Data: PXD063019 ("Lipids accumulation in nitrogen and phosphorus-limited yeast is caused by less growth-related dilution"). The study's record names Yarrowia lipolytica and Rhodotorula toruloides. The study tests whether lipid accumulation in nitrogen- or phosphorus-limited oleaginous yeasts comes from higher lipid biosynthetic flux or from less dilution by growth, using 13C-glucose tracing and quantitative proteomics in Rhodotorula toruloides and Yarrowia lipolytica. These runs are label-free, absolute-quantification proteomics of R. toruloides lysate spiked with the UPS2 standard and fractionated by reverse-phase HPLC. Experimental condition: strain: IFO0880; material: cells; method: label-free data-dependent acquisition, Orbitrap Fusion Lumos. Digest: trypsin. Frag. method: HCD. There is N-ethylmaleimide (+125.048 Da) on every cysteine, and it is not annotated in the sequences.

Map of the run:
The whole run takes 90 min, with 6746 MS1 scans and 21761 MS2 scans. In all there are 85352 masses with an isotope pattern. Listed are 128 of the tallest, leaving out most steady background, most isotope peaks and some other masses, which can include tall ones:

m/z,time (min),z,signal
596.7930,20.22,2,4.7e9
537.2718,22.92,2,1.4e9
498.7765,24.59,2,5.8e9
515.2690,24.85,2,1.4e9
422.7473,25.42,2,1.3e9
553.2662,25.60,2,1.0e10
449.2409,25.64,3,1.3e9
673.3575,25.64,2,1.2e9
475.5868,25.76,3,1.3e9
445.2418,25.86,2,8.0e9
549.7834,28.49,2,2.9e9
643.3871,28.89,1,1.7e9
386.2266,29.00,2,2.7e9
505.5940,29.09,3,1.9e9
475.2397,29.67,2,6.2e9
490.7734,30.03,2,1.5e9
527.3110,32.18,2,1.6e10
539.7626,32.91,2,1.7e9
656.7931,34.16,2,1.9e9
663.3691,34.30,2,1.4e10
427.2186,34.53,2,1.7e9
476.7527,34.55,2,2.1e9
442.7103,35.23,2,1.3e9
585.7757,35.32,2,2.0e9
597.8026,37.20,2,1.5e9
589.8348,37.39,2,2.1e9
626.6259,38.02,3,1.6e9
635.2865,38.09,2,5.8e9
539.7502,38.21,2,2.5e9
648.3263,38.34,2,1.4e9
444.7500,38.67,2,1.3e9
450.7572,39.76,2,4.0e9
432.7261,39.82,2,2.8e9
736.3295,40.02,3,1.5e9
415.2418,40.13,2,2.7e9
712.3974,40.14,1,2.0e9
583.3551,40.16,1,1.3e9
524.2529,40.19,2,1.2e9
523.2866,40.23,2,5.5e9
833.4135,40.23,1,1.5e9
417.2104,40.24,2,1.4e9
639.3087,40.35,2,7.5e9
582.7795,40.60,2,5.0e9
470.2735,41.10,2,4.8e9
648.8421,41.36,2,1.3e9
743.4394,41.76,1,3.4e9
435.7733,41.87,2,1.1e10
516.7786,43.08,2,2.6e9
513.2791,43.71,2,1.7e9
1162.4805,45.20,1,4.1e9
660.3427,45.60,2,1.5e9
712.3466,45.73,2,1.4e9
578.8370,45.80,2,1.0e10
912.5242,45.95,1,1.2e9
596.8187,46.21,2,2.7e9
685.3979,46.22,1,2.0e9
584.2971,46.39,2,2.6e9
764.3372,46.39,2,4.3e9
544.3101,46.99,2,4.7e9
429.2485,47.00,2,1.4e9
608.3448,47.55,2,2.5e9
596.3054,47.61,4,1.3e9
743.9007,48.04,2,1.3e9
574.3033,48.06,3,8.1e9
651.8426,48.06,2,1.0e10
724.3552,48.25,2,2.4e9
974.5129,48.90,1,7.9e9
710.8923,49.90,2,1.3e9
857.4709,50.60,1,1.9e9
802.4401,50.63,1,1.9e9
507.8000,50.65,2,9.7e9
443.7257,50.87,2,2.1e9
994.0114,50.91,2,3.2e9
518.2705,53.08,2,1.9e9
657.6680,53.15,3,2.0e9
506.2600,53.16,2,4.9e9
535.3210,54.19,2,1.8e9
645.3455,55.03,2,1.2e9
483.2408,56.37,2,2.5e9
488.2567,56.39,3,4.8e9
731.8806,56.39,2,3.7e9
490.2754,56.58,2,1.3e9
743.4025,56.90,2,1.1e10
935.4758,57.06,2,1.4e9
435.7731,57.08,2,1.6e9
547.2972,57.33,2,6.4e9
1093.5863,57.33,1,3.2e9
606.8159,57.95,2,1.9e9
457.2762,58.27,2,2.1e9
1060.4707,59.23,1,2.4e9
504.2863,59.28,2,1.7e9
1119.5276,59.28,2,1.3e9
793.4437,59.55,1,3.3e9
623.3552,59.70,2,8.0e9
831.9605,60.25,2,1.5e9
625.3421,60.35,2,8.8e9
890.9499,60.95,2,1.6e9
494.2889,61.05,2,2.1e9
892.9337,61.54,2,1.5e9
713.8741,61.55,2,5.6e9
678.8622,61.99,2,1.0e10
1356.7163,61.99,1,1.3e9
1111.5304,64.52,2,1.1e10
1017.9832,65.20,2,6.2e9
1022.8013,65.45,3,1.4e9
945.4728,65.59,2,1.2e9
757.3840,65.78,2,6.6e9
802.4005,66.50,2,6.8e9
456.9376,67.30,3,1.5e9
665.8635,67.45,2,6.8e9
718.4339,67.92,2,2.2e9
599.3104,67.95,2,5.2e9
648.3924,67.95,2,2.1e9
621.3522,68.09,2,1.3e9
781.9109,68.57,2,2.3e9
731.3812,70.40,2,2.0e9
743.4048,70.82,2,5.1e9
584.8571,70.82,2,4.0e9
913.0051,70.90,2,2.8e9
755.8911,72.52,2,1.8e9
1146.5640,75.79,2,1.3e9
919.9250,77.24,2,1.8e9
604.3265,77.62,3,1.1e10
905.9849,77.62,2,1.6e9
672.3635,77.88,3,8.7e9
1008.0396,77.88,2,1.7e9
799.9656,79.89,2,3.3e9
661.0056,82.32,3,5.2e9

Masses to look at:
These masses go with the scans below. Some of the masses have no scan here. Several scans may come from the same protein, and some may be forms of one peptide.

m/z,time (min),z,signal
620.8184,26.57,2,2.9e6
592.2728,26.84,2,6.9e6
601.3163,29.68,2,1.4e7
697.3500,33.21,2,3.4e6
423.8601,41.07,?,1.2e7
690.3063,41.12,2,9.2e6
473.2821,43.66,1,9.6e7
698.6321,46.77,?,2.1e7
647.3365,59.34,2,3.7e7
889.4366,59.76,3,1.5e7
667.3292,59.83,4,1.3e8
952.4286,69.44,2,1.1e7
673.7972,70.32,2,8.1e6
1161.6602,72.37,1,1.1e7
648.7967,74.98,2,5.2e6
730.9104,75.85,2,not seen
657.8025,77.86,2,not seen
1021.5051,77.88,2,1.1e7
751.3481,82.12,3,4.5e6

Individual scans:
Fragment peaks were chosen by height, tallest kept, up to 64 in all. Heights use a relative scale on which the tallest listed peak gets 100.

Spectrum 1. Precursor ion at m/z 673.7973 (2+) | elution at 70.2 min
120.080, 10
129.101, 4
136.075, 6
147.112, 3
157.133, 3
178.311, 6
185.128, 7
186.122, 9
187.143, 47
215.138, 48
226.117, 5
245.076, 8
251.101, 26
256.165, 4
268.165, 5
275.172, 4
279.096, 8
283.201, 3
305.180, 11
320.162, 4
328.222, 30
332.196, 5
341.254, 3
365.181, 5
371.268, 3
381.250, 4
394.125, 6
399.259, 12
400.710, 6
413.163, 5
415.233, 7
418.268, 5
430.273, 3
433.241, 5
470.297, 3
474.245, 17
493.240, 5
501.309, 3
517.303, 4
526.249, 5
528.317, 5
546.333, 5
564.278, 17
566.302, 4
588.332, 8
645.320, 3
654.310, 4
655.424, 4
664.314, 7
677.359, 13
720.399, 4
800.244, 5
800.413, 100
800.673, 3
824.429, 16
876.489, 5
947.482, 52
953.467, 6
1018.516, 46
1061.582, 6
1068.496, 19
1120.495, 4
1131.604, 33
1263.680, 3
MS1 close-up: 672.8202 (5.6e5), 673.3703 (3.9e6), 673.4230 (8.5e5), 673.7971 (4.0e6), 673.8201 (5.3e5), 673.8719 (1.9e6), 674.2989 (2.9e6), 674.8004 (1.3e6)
Ion assignments: [(251.101, "a2"), (1068.496, "y8"), (564.278, "y4"), (824.429, "y6"), (677.359, "y5"), (120.080, "imm. F"), (279.096, "b2"), (394.125, "b3"), (136.075, "imm. Y"), (953.467, "y7"), (493.240, "y3"), (365.181, "y2"), (129.101, "y1-H2O"), (147.112, "y1")]
Peptide: DYDEFLAQW(+31.99)K (probable)
From: Cytidine deaminase-like protein (FGENESH: predicted gene_2.450, A0A0K3CA69)

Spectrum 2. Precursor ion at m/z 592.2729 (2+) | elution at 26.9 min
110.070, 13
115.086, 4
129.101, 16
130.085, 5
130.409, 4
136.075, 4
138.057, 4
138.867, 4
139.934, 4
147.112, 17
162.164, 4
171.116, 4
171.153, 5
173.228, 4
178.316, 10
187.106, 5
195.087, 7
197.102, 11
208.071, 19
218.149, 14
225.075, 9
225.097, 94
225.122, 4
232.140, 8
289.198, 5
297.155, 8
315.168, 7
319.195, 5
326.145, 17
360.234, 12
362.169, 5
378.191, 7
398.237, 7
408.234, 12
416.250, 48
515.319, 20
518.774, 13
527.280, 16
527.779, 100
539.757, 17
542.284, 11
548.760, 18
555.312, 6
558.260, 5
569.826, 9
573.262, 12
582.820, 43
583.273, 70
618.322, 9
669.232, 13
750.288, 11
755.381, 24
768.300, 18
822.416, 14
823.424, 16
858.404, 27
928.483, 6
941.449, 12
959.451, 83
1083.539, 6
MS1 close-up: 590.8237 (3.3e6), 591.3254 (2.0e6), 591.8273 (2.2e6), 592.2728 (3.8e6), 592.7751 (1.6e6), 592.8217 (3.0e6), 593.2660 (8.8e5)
Ion assignments: [(225.097, "b2"), (959.451, "y8"), (583.273, "p-H2O^2+"), (416.250, "y4"), (858.404, "y7"), (515.319, "y5"), (768.300, "b6"), (548.760, "y9^2+"), (147.112, "y1"), (539.757, "y9-H2O^2+"), (326.145, "b3"), (129.101, "y1-H2O"), (218.149, "y2"), (669.232, "b5"), (110.070, "imm. H"), (941.449, "y8-H2O"), (197.102, "a2"), (750.288, "b6-H2O"), (398.237, "y4-H2O"), (130.085, "y1-NH3"), (319.195, "y3")]
Peptide: SHTCDVPTAK (confident)
From: Cytidine deaminase-like protein (FGENESH: predicted gene_2.450, A0A0K3CA69)

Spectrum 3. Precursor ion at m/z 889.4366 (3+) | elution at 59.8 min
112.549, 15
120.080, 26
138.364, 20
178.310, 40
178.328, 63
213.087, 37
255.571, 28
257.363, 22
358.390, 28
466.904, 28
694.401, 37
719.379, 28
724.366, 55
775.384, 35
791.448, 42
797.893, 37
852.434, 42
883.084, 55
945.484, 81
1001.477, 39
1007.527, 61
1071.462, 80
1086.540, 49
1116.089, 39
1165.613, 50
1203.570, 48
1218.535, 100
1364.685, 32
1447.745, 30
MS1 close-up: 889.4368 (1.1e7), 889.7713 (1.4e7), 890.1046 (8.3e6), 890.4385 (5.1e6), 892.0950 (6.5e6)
Ion assignments: [(1086.540, "y20^2+"), (1203.570, "b22^2+"), (1001.477, "y18^2+"), (719.379, "y6"), (120.080, "imm. F")]
Peptide: IFAYAVTNDWSGGHVSNKPDFVNK (possible)
From: PolyA+ RNA export (AAT19DRAFT_8720, A0A2T0AI38), if the peptide is right
Probably co-isolated: NVENRDDLDFPDEVDTPLHTPAR (3+), giving y6 694.401, y7 791.448, y9 1007.527, b10 1218.535

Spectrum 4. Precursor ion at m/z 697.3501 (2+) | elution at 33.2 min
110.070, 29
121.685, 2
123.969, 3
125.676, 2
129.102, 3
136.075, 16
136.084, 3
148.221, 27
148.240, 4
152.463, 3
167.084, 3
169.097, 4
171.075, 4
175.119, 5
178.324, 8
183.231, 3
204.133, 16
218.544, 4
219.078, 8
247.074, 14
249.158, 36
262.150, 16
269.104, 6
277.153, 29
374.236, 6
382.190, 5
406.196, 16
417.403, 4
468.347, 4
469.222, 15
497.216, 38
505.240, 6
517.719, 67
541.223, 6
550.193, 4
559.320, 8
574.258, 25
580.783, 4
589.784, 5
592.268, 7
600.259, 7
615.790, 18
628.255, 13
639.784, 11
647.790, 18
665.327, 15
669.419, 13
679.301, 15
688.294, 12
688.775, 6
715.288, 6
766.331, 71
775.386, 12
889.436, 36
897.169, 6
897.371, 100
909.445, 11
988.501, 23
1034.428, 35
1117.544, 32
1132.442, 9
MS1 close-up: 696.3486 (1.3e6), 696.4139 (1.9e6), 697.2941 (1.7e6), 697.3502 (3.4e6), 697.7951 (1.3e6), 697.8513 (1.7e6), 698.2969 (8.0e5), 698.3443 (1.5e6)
Ion assignments: [(889.436, "y9"), (249.158, "a2"), (1117.544, "y11"), (277.153, "b2"), (988.501, "y10"), (204.133, "y2"), (136.075, "imm. Y"), (406.196, "b3"), (775.386, "y8"), (559.320, "y6"), (374.236, "y4"), (129.102, "y1-H2O")]
Peptide: LYEVNSQ(+0.98)GQAVGK (probable) or LYEVN(+0.98)SQGQAVGK (unlikely)
Localization is not certain.
From: PolyA+ RNA export (AAT19DRAFT_8720, A0A2T0AI38)

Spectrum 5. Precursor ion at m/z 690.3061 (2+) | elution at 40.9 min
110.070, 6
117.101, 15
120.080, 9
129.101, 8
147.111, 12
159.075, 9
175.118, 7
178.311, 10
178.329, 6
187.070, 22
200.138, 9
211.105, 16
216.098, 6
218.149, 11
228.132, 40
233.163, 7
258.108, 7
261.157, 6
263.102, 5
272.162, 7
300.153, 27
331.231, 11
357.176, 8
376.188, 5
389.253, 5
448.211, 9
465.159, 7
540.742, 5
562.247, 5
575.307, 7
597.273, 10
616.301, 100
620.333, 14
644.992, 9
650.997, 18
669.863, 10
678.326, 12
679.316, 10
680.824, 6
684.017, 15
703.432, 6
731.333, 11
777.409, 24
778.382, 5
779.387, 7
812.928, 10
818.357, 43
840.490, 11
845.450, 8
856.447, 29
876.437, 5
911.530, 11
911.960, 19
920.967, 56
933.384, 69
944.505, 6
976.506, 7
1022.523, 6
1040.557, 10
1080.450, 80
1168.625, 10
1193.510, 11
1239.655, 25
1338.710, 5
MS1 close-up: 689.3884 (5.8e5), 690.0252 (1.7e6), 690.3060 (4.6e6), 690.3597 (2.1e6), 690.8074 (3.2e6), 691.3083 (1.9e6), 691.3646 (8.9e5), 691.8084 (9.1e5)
Ion assignments: [(616.301, "y6"), (1080.450, "y10"), (933.384, "y9"), (818.357, "y8"), (300.153, "b3"), (187.070, "b2"), (731.333, "y7"), (597.273, "y11^2+"), (448.211, "y4"), (159.075, "a2"), (120.080, "imm. F"), (233.163, "IF-CO internal"), (272.162, "a3"), (175.118, "y1"), (465.159, "FDSD internal"), (261.157, "IF internal"), (216.098, "AGS internal"), (263.102, "FD internal"), (562.247, "b5")]
Peptide: GEIFDSDPAGSER (confident)
From: Cytidine deaminase-like protein (FGENESH: predicted gene_2.450, A0A0K3CA69)

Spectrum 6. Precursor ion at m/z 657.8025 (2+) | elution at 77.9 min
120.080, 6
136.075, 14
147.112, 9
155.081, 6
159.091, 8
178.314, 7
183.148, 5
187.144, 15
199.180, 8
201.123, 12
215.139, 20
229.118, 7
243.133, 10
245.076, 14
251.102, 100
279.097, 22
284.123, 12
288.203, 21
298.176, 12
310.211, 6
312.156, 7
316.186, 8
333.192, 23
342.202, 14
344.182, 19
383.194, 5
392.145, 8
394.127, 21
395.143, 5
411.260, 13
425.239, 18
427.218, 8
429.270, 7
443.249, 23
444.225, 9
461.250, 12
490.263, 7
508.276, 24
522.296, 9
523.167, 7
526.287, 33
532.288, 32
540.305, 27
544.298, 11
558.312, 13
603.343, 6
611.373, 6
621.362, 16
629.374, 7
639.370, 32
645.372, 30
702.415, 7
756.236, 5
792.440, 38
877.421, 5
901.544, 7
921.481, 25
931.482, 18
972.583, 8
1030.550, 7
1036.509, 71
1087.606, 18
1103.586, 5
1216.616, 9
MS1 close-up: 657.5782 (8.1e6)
Relative to scan 1, this peptide measures about 31.99 Da lighter. Recurring here: scan 1's b2, b3 and y1. Moved by the same mass: scan 1's y2 to 333.192, y3 to 461.250, y4 to 532.288, y5 to 645.372, y6 to 792.440.
Ion assignments: [(251.102, "a2"), (1036.509, "y8"), (792.440, "y6"), (532.288, "y4"), (645.372, "y5"), (921.481, "y7"), (333.192, "y2"), (279.097, "b2"), (394.127, "b3"), (245.076, "DE internal"), (136.075, "imm. Y"), (461.250, "y3"), (444.225, "y3-NH3"), (147.112, "y1"), (392.145, "DEF internal"), (159.091, "imm. W"), (523.167, "b4"), (120.080, "imm. F")]
Peptide: DYDEFLAQWK (confident)
From: Cytidine deaminase-like protein (FGENESH: predicted gene_2.450, A0A0K3CA69)

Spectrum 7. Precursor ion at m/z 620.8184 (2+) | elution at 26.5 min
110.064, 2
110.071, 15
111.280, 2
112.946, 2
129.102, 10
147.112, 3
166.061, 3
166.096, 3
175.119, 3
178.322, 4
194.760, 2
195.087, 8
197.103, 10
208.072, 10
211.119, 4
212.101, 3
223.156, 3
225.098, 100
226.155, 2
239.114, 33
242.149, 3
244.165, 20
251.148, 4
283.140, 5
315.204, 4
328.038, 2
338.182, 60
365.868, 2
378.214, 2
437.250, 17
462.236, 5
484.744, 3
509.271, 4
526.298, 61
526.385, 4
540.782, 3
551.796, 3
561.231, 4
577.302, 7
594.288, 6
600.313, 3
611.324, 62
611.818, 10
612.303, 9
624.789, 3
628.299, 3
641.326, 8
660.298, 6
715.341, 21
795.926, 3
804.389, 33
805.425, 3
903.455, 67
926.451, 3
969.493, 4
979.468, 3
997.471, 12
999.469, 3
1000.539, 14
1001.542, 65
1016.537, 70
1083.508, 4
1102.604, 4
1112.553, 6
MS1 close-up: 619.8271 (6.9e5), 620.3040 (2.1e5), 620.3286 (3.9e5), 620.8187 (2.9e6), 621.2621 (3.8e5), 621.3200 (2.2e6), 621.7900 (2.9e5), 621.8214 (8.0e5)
Ion assignments: [(225.098, "b2"), (1016.537, "y9"), (903.455, "y8"), (526.298, "y5"), (338.182, "b3"), (804.389, "y7"), (715.341, "b6"), (244.165, "y2"), (437.250, "b4"), (110.071, "imm. H"), (997.471, "b9"), (611.818, "p-H2O^2+"), (129.102, "y1-H2O"), (197.103, "a2"), (612.303, "p-NH3^2+"), (641.326, "y6"), (577.302, "y10^2+"), (283.140, "PNA internal"), (315.204, "y3"), (509.271, "y5-NH3"), (251.148, "HI internal"), (223.156, "HI-CO internal"), (212.101, "PN internal"), (147.112, "y1"), (979.468, "b9-H2O"), (600.313, "b5"), (226.155, "y2-H2O")]
Peptide: SHIVYDPNAPK (confident)
From: RHTO0S02e04830g1_1 (RHTO0S_02e04830g, A0A061AHN5)

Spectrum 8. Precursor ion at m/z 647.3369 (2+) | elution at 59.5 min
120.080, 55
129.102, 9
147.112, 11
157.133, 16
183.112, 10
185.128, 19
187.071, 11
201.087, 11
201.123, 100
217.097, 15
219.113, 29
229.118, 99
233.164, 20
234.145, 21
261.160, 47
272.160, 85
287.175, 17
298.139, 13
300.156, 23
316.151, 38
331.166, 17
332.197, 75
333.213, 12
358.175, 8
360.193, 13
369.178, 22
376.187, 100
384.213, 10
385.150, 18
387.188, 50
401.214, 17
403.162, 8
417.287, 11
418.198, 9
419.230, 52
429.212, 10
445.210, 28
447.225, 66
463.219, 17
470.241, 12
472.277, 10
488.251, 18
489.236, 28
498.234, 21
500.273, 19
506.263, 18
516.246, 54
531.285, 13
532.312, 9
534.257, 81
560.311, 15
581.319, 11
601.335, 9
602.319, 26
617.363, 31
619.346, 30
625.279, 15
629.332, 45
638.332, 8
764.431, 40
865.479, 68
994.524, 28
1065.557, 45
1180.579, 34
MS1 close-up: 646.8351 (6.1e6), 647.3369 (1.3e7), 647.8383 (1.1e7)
Ion assignments: [(201.123, "a2"), (229.118, "b2"), (272.160, "a3"), (865.479, "y8"), (120.080, "imm. F"), (1065.557, "y10"), (764.431, "y7"), (1180.579, "y11"), (617.363, "y6"), (994.524, "y9"), (300.156, "b3"), (234.145, "y2"), (333.213, "y3"), (147.112, "y1"), (129.102, "y1-H2O"), (638.332, "p-H2O^2+")]
Peptide: IDAETFGNIVSK (confident)
From: Cytidine deaminase-like protein (FGENESH: predicted gene_2.450, A0A0K3CA69)

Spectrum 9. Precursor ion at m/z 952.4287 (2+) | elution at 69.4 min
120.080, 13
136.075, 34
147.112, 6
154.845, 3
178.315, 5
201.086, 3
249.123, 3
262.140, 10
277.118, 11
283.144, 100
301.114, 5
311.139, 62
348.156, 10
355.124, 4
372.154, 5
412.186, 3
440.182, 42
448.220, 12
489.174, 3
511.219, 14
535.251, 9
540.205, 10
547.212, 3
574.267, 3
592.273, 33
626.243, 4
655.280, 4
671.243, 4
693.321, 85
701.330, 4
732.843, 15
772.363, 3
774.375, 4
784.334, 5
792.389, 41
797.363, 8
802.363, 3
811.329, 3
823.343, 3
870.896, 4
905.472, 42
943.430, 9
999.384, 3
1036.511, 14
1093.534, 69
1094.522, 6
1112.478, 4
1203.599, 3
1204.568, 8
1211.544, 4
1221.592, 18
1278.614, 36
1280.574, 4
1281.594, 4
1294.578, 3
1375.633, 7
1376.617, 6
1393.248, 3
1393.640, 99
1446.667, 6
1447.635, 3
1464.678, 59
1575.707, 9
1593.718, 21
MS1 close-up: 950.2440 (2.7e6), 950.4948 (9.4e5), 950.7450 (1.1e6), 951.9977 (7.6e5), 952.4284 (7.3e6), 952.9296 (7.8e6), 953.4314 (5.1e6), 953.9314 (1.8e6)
Ion assignments: [(283.144, "a2"), (1393.640, "y13"), (693.321, "y6"), (1093.534, "y10"), (311.139, "b2"), (1464.678, "y14"), (440.182, "b3"), (905.472, "y8"), (792.389, "y7"), (1278.614, "y12"), (136.075, "imm. Y"), (592.273, "y5"), (1593.718, "y15"), (1221.592, "y11"), (732.843, "y14^2+"), (1036.511, "y9"), (511.219, "b4"), (120.080, "imm. F"), (448.220, "y3"), (277.118, "FE internal"), (262.140, "y2"), (348.156, "FEA internal"), (535.251, "y4"), (1575.707, "y15-H2O"), (943.430, "p-H2O^2+"), (1204.568, "y11-NH3"), (797.363, "y15^2+"), (1375.633, "y13-H2O"), (1376.617, "y13-NH3"), (147.112, "y1"), (1446.667, "y14-H2O"), (301.114, "N(+0.98)GQ internal"), (372.154, "AN(+0.98)GQ internal"), (1211.544, "b11"), (1112.478, "b10"), (626.243, "b5"), (870.896, "y16^2+"), (774.375, "y7-H2O"), (249.123, "FE-CO internal"), (201.086, "EA internal"), (999.384, "b9"), (1294.578, "b12-H2O"), (811.329, "b7"), (574.267, "y5-H2O"), (412.186, "a3")]
Peptide: YFEAN(+0.98)GQGMLVTGSWDK (confident)
From: PolyA+ RNA export (AAT19DRAFT_8720, A0A2T0AI38)

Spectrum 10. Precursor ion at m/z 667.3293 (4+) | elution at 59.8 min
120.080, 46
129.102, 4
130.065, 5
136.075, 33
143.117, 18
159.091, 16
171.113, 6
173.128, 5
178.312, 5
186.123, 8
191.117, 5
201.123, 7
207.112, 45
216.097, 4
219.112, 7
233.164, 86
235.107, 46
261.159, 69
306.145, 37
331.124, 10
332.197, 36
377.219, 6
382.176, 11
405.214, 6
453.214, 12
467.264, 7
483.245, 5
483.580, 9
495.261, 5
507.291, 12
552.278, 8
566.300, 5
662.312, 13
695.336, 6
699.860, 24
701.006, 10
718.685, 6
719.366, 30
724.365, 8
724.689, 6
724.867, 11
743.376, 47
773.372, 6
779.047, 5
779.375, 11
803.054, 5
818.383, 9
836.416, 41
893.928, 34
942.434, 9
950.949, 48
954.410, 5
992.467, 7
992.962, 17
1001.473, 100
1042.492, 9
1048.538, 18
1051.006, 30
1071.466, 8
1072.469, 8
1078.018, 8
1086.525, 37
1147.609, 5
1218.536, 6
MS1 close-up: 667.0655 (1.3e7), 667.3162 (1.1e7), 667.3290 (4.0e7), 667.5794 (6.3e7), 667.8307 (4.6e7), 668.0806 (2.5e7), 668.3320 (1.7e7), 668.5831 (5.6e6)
Ion assignments: [(1001.473, "y18^2+"), (233.164, "a2"), (261.159, "b2"), (950.949, "y17^2+"), (743.376, "y14^2+"), (235.107, "AY internal"), (120.080, "imm. F"), (207.112, "AY-CO internal"), (836.416, "y15^2+"), (306.145, "AYA internal"), (1086.525, "y20^2+"), (332.197, "b3"), (893.928, "y16^2+"), (136.075, "imm. Y"), (1051.006, "y19^2+"), (719.366, "y6"), (699.860, "y13^2+"), (143.117, "AV-CO internal"), (1048.538, "y9"), (992.962, "y18-NH3^2+"), (159.091, "imm. W"), (453.214, "FAYA internal"), (507.291, "y4"), (779.375, "y21^3+ M+1"), (382.176, "FAY internal"), (701.006, "y19^3+"), (331.124, "TND internal"), (1042.492, "y19-NH3^2+"), (942.434, "y17-NH3^2+"), (1078.018, "y20-NH3^2+"), (219.112, "FA internal"), (992.467, "y18-H2O^2+"), (467.264, "a4"), (201.123, "VT internal"), (171.113, "AV internal"), (724.689, "y20^3+"), (405.214, "AYAV internal"), (566.300, "b5"), (173.128, "VT-CO internal"), (1147.609, "y10"), (191.117, "FA-CO internal"), (779.047, "y21^3+"), (495.261, "b4"), (129.102, "y1-H2O"), (216.097, "TN internal")]
Peptide: IFAYAVTNDWSGGHVSNKPDFVNK (confident)
From: PolyA+ RNA export (AAT19DRAFT_8720, A0A2T0AI38)

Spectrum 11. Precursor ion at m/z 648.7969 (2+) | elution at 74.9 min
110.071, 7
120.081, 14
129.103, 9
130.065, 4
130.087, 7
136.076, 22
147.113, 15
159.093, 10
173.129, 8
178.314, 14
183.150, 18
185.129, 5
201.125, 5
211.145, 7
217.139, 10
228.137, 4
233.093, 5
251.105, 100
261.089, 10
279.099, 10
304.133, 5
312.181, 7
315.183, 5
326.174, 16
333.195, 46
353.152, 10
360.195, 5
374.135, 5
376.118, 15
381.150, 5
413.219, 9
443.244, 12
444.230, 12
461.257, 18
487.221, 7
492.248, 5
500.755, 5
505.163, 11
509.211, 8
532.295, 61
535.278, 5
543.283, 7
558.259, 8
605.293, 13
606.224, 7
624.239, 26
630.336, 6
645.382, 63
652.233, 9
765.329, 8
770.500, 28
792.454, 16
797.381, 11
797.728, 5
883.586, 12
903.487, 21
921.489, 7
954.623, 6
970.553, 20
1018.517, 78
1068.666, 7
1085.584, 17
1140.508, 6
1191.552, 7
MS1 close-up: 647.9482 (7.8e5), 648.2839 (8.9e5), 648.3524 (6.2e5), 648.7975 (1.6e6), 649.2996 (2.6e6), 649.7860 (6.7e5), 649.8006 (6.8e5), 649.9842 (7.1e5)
Compared with scan 6, this peptide measures about 18.01 Da lighter. Recurring here: scan 6's b2, y1, y2, y3, y4, y5, y6 and y7. Shifted by that mass: scan 6's b3 to 376.118, b4 to 505.163, y8 to 1018.517.
Ion assignments: [(251.105, "a2"), (1018.517, "y8"), (645.382, "y5"), (532.295, "y4"), (333.195, "y2"), (624.239, "a5"), (136.076, "imm. Y"), (903.487, "y7-H2O"), (461.257, "y3"), (792.454, "y6"), (147.113, "y1"), (376.118, "b3"), (120.081, "imm. F"), (443.244, "y3-H2O"), (444.230, "y3-NH3"), (505.163, "b4"), (279.099, "b2"), (159.093, "imm. W"), (261.089, "b2-H2O"), (129.103, "y1-H2O"), (652.233, "b5"), (765.329, "b6"), (130.087, "y1-NH3"), (921.489, "y7"), (487.221, "D(-18.01)EFL internal"), (315.183, "y2-H2O"), (500.755, "y8-H2O^2+"), (185.129, "LA internal")]
Peptide: DYD(-18.01)EFLAQWK (probable)
From: Cytidine deaminase-like protein (FGENESH: predicted gene_2.450, A0A0K3CA69)

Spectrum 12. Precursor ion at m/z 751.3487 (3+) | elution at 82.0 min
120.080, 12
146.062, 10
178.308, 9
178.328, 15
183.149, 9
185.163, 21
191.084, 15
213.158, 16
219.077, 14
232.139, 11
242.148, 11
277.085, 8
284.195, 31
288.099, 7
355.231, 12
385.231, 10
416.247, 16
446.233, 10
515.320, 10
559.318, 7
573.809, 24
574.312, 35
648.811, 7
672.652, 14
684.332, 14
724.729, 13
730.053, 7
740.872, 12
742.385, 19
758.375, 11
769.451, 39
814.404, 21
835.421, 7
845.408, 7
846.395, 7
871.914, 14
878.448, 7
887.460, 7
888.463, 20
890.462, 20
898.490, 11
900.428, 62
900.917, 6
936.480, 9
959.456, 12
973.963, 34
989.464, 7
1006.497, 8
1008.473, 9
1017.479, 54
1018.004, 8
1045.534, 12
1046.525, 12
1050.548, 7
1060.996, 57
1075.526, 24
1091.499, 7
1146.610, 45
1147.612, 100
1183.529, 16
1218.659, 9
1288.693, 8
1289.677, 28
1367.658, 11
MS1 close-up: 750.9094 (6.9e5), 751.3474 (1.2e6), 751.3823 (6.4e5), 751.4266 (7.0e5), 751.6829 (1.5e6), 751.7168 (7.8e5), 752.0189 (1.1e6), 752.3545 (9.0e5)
Compared with scan 2, the neutral mass is about 1068.49 Da heavier. The peaks in common include scan 2's y4, y5 and y8.
Ion assignments: [(900.428, "y16^2+"), (1060.996, "y19^2+"), (1017.479, "y18^2+"), (973.963, "y17^2+"), (814.404, "y14^2+"), (416.247, "y4"), (1183.529, "y10"), (191.084, "a2"), (219.077, "b2"), (871.914, "y15^2+"), (684.332, "y12^2+"), (959.456, "y8"), (740.872, "y13^2+"), (120.080, "imm. F"), (1367.658, "y12"), (515.320, "y5"), (1008.473, "y18-H2O^2+"), (288.099, "b3-H2O"), (648.811, "y11^2+")]
Peptide: MSSFGDFIALSHTCDVPTAK (confident)
From: Cytidine deaminase-like protein (FGENESH: predicted gene_2.450, A0A0K3CA69)

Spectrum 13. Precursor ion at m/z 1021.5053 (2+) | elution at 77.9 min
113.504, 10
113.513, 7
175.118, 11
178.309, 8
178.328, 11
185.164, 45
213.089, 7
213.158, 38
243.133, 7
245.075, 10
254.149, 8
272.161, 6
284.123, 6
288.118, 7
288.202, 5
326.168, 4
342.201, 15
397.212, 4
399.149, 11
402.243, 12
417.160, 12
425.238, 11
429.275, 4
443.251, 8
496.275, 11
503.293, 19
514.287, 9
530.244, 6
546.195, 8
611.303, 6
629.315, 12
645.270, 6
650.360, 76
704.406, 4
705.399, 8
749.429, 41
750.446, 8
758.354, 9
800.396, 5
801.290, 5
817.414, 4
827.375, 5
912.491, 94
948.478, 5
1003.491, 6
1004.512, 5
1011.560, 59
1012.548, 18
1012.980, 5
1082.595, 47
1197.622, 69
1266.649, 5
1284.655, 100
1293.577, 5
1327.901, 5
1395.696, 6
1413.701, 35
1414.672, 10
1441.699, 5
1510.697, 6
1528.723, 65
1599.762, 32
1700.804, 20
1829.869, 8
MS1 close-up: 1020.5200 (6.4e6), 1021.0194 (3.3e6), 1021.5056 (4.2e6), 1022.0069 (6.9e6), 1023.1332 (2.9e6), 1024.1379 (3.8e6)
Ion assignments: [(1284.655, "y11"), (912.491, "y7"), (650.360, "y5"), (1197.622, "y10"), (1528.723, "y13"), (1011.560, "y8"), (1082.595, "y9"), (185.164, "a2"), (749.429, "y6"), (213.158, "b2"), (1413.701, "y12"), (1599.762, "y14"), (1700.804, "y15"), (503.293, "y4"), (342.201, "b3"), (417.160, "ETAD internal"), (402.243, "y3"), (629.315, "b6"), (496.275, "b5-H2O"), (175.118, "y1"), (425.238, "b4-H2O"), (245.075, "DE internal"), (514.287, "b5"), (758.354, "b7"), (443.251, "b4"), (288.118, "TAD internal"), (243.133, "IE internal"), (611.303, "b6-H2O"), (1395.696, "y12-H2O"), (1266.649, "y11-H2O"), (1293.577, "b12"), (827.375, "b8-H2O"), (288.202, "y2")]
Peptide: VIETADESN(+0.98)AVYVFTNLR (confident)
From: Cytidine deaminase-like protein (FGENESH: predicted gene_2.450, A0A0K3CA69)

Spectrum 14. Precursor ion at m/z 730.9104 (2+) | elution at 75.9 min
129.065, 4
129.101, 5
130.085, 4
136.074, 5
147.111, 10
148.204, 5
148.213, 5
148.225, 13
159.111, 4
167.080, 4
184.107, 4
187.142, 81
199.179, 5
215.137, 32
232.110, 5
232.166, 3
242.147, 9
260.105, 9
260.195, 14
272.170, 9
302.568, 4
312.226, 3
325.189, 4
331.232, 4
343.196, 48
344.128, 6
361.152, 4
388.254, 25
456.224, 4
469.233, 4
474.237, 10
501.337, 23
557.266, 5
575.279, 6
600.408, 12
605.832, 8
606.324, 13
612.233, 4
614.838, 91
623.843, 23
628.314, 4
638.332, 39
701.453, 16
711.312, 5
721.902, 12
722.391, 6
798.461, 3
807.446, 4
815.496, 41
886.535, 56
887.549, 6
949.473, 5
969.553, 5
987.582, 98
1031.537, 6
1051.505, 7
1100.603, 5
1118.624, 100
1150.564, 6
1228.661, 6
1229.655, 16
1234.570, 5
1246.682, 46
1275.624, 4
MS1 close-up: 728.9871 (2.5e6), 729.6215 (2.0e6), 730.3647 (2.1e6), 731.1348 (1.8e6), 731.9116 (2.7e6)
Ion assignments: [(1118.624, "y11"), (987.582, "y10"), (614.838, "y12-H2O^2+"), (187.142, "a2"), (886.535, "y9"), (343.196, "b3"), (1246.682, "y12"), (815.496, "y8"), (215.137, "b2"), (388.254, "y4"), (623.843, "y12^2+"), (501.337, "y5"), (1229.655, "y12-NH3"), (701.453, "y7"), (260.195, "y2"), (721.902, "p-H2O^2+"), (600.408, "y6"), (147.111, "y1"), (474.237, "b4"), (260.105, "QM internal"), (242.147, "LQ internal"), (1228.661, "y12-H2O"), (575.279, "b5"), (722.391, "p-NH3^2+"), (232.110, "QM-CO internal"), (557.266, "b5-H2O"), (1100.603, "y11-H2O"), (129.101, "y1-H2O"), (325.189, "b3-H2O"), (130.085, "y1-NH3"), (331.232, "y3"), (456.224, "b4-H2O"), (628.314, "b6-H2O"), (361.152, "QMT internal"), (129.065, "GA internal"), (798.461, "y8-NH3")]
Peptide: TLQMTANTVLGALK (confident)
From: RHTO0S02e04830g1_1 (RHTO0S_02e04830g, A0A061AHN5)

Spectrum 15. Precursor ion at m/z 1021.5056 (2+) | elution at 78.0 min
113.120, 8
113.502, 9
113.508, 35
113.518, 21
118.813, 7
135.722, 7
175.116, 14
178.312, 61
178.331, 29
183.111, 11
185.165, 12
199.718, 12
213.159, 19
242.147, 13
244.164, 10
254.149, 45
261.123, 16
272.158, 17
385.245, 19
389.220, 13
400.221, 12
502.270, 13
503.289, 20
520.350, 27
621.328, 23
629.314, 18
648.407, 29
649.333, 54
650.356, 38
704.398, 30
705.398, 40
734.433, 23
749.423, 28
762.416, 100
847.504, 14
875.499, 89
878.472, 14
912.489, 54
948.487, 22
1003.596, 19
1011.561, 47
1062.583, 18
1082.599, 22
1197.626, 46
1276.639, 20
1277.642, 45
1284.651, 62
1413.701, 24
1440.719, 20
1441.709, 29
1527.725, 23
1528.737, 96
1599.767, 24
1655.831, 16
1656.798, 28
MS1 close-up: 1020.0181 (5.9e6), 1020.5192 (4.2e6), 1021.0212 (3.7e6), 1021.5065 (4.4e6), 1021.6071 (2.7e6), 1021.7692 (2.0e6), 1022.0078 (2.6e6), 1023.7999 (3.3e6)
The same precursor as scan 13 and at about the same time. Recurring here: that scan's y7, y8, y9, y10, y11, y12, y13 and y14.
Ion assignments: [(1528.737, "y13"), (1284.651, "y11"), (912.489, "y7"), (1011.561, "y8"), (1197.626, "y10"), (650.356, "y5"), (749.423, "y6"), (1599.767, "y14"), (1413.701, "y12"), (1082.599, "y9"), (503.289, "y4"), (213.159, "b2"), (629.314, "b6"), (175.116, "y1"), (185.165, "a2")]
Peptide: VIETADESN(+0.98)AVYVFTNLR (confident)
From: Cytidine deaminase-like protein (FGENESH: predicted gene_2.450, A0A0K3CA69)

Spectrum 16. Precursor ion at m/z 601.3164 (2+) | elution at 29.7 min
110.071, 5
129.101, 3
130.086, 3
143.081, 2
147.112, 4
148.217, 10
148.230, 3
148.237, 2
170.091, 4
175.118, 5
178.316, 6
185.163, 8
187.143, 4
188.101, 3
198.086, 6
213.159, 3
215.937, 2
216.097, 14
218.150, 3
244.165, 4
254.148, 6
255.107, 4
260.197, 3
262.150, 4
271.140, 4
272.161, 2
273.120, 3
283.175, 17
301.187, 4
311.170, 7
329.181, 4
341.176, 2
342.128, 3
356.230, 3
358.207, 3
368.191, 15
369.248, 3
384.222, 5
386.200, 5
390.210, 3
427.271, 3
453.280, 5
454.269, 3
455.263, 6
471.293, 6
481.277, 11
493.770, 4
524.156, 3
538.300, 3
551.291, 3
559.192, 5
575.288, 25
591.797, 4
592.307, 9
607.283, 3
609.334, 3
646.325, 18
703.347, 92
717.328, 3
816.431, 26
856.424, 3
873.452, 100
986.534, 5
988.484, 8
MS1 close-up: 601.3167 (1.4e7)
Ion assignments: [(873.452, "y9"), (703.347, "y7"), (816.431, "y8"), (575.288, "y5"), (646.325, "y6"), (368.191, "b5-H2O"), (216.097, "b3"), (481.277, "b6-H2O"), (592.307, "p-H2O^2+"), (311.170, "b4-H2O"), (254.148, "GTI-H2O internal"), (198.086, "b3-H2O"), (986.534, "y10"), (386.200, "b5"), (175.118, "y1"), (262.150, "y2"), (493.770, "y10^2+"), (329.181, "b4"), (301.187, "a4"), (188.101, "a3"), (390.210, "y3"), (538.300, "b7-H2O"), (358.207, "a5"), (609.334, "b8-H2O"), (856.424, "y9-NH3"), (272.161, "GTI internal")]
Peptide: GGTIGLGAGQQSR (confident)
From: Cytidine deaminase-like protein (FGENESH: predicted gene_2.450, A0A0K3CA69)

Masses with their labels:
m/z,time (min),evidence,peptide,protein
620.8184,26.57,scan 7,SHIVYDPNAPK,RHTO0S02e04830g1_1 (A0A061AHN5)
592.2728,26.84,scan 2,SHTCDVPTAK,Cytidine deaminase-like protein (A0A0K3CA69)
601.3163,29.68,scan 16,GGTIGLGAGQQSR,Cytidine deaminase-like protein (A0A0K3CA69)
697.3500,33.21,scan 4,LYEVNSQ(+0.98)GQAVGK (site uncertain),PolyA+ RNA export (A0A2T0AI38)
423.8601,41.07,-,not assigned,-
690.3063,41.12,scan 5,GEIFDSDPAGSER,Cytidine deaminase-like protein (A0A0K3CA69)
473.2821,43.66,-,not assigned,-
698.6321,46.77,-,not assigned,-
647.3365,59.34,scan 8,IDAETFGNIVSK,Cytidine deaminase-like protein (A0A0K3CA69)
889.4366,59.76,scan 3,IFAYAVTNDWSGGHVSNKPDFVNK (uncertain),"PolyA+ RNA export (A0A2T0AI38), if the peptide is right"
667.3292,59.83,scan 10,IFAYAVTNDWSGGHVSNKPDFVNK,PolyA+ RNA export (A0A2T0AI38)
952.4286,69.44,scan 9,YFEAN(+0.98)GQGMLVTGSWDK,PolyA+ RNA export (A0A2T0AI38)
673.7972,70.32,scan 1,DYDEFLAQW(+31.99)K,Cytidine deaminase-like protein (A0A0K3CA69)
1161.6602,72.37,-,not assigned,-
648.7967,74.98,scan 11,DYD(-18.01)EFLAQWK,Cytidine deaminase-like protein (A0A0K3CA69)
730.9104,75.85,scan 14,TLQMTANTVLGALK,RHTO0S02e04830g1_1 (A0A061AHN5)
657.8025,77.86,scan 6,DYDEFLAQWK,Cytidine deaminase-like protein (A0A0K3CA69)
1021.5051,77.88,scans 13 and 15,VIETADESN(+0.98)AVYVFTNLR,Cytidine deaminase-like protein (A0A0K3CA69)
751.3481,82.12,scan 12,MSSFGDFIALSHTCDVPTAK,Cytidine deaminase-like protein (A0A0K3CA69)

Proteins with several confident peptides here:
- Scans 1, 2, 5, 6, 8, 11, 12, 13, 15 and 16: 7 peptides of Cytidine deaminase-like protein (FGENESH: predicted gene_2.450, A0A0K3CA69). These scans cover residues 153-162, 332-351, 415-426, 459-471, 517-529 and 598-615 of its 619 residues.
- Scans 4, 9 and 10: 3 peptides of PolyA+ RNA export (AAT19DRAFT_8720, A0A2T0AI38). These scans cover residues 108-120, 175-191 and 363-386 of its 403 residues. Scan 3 may belong here too.
- Scans 7 and 14: 2 peptides of RHTO0S02e04830g1_1 (RHTO0S_02e04830g, A0A061AHN5). These scans cover residues 381-391 and 727-740 of its 752 residues.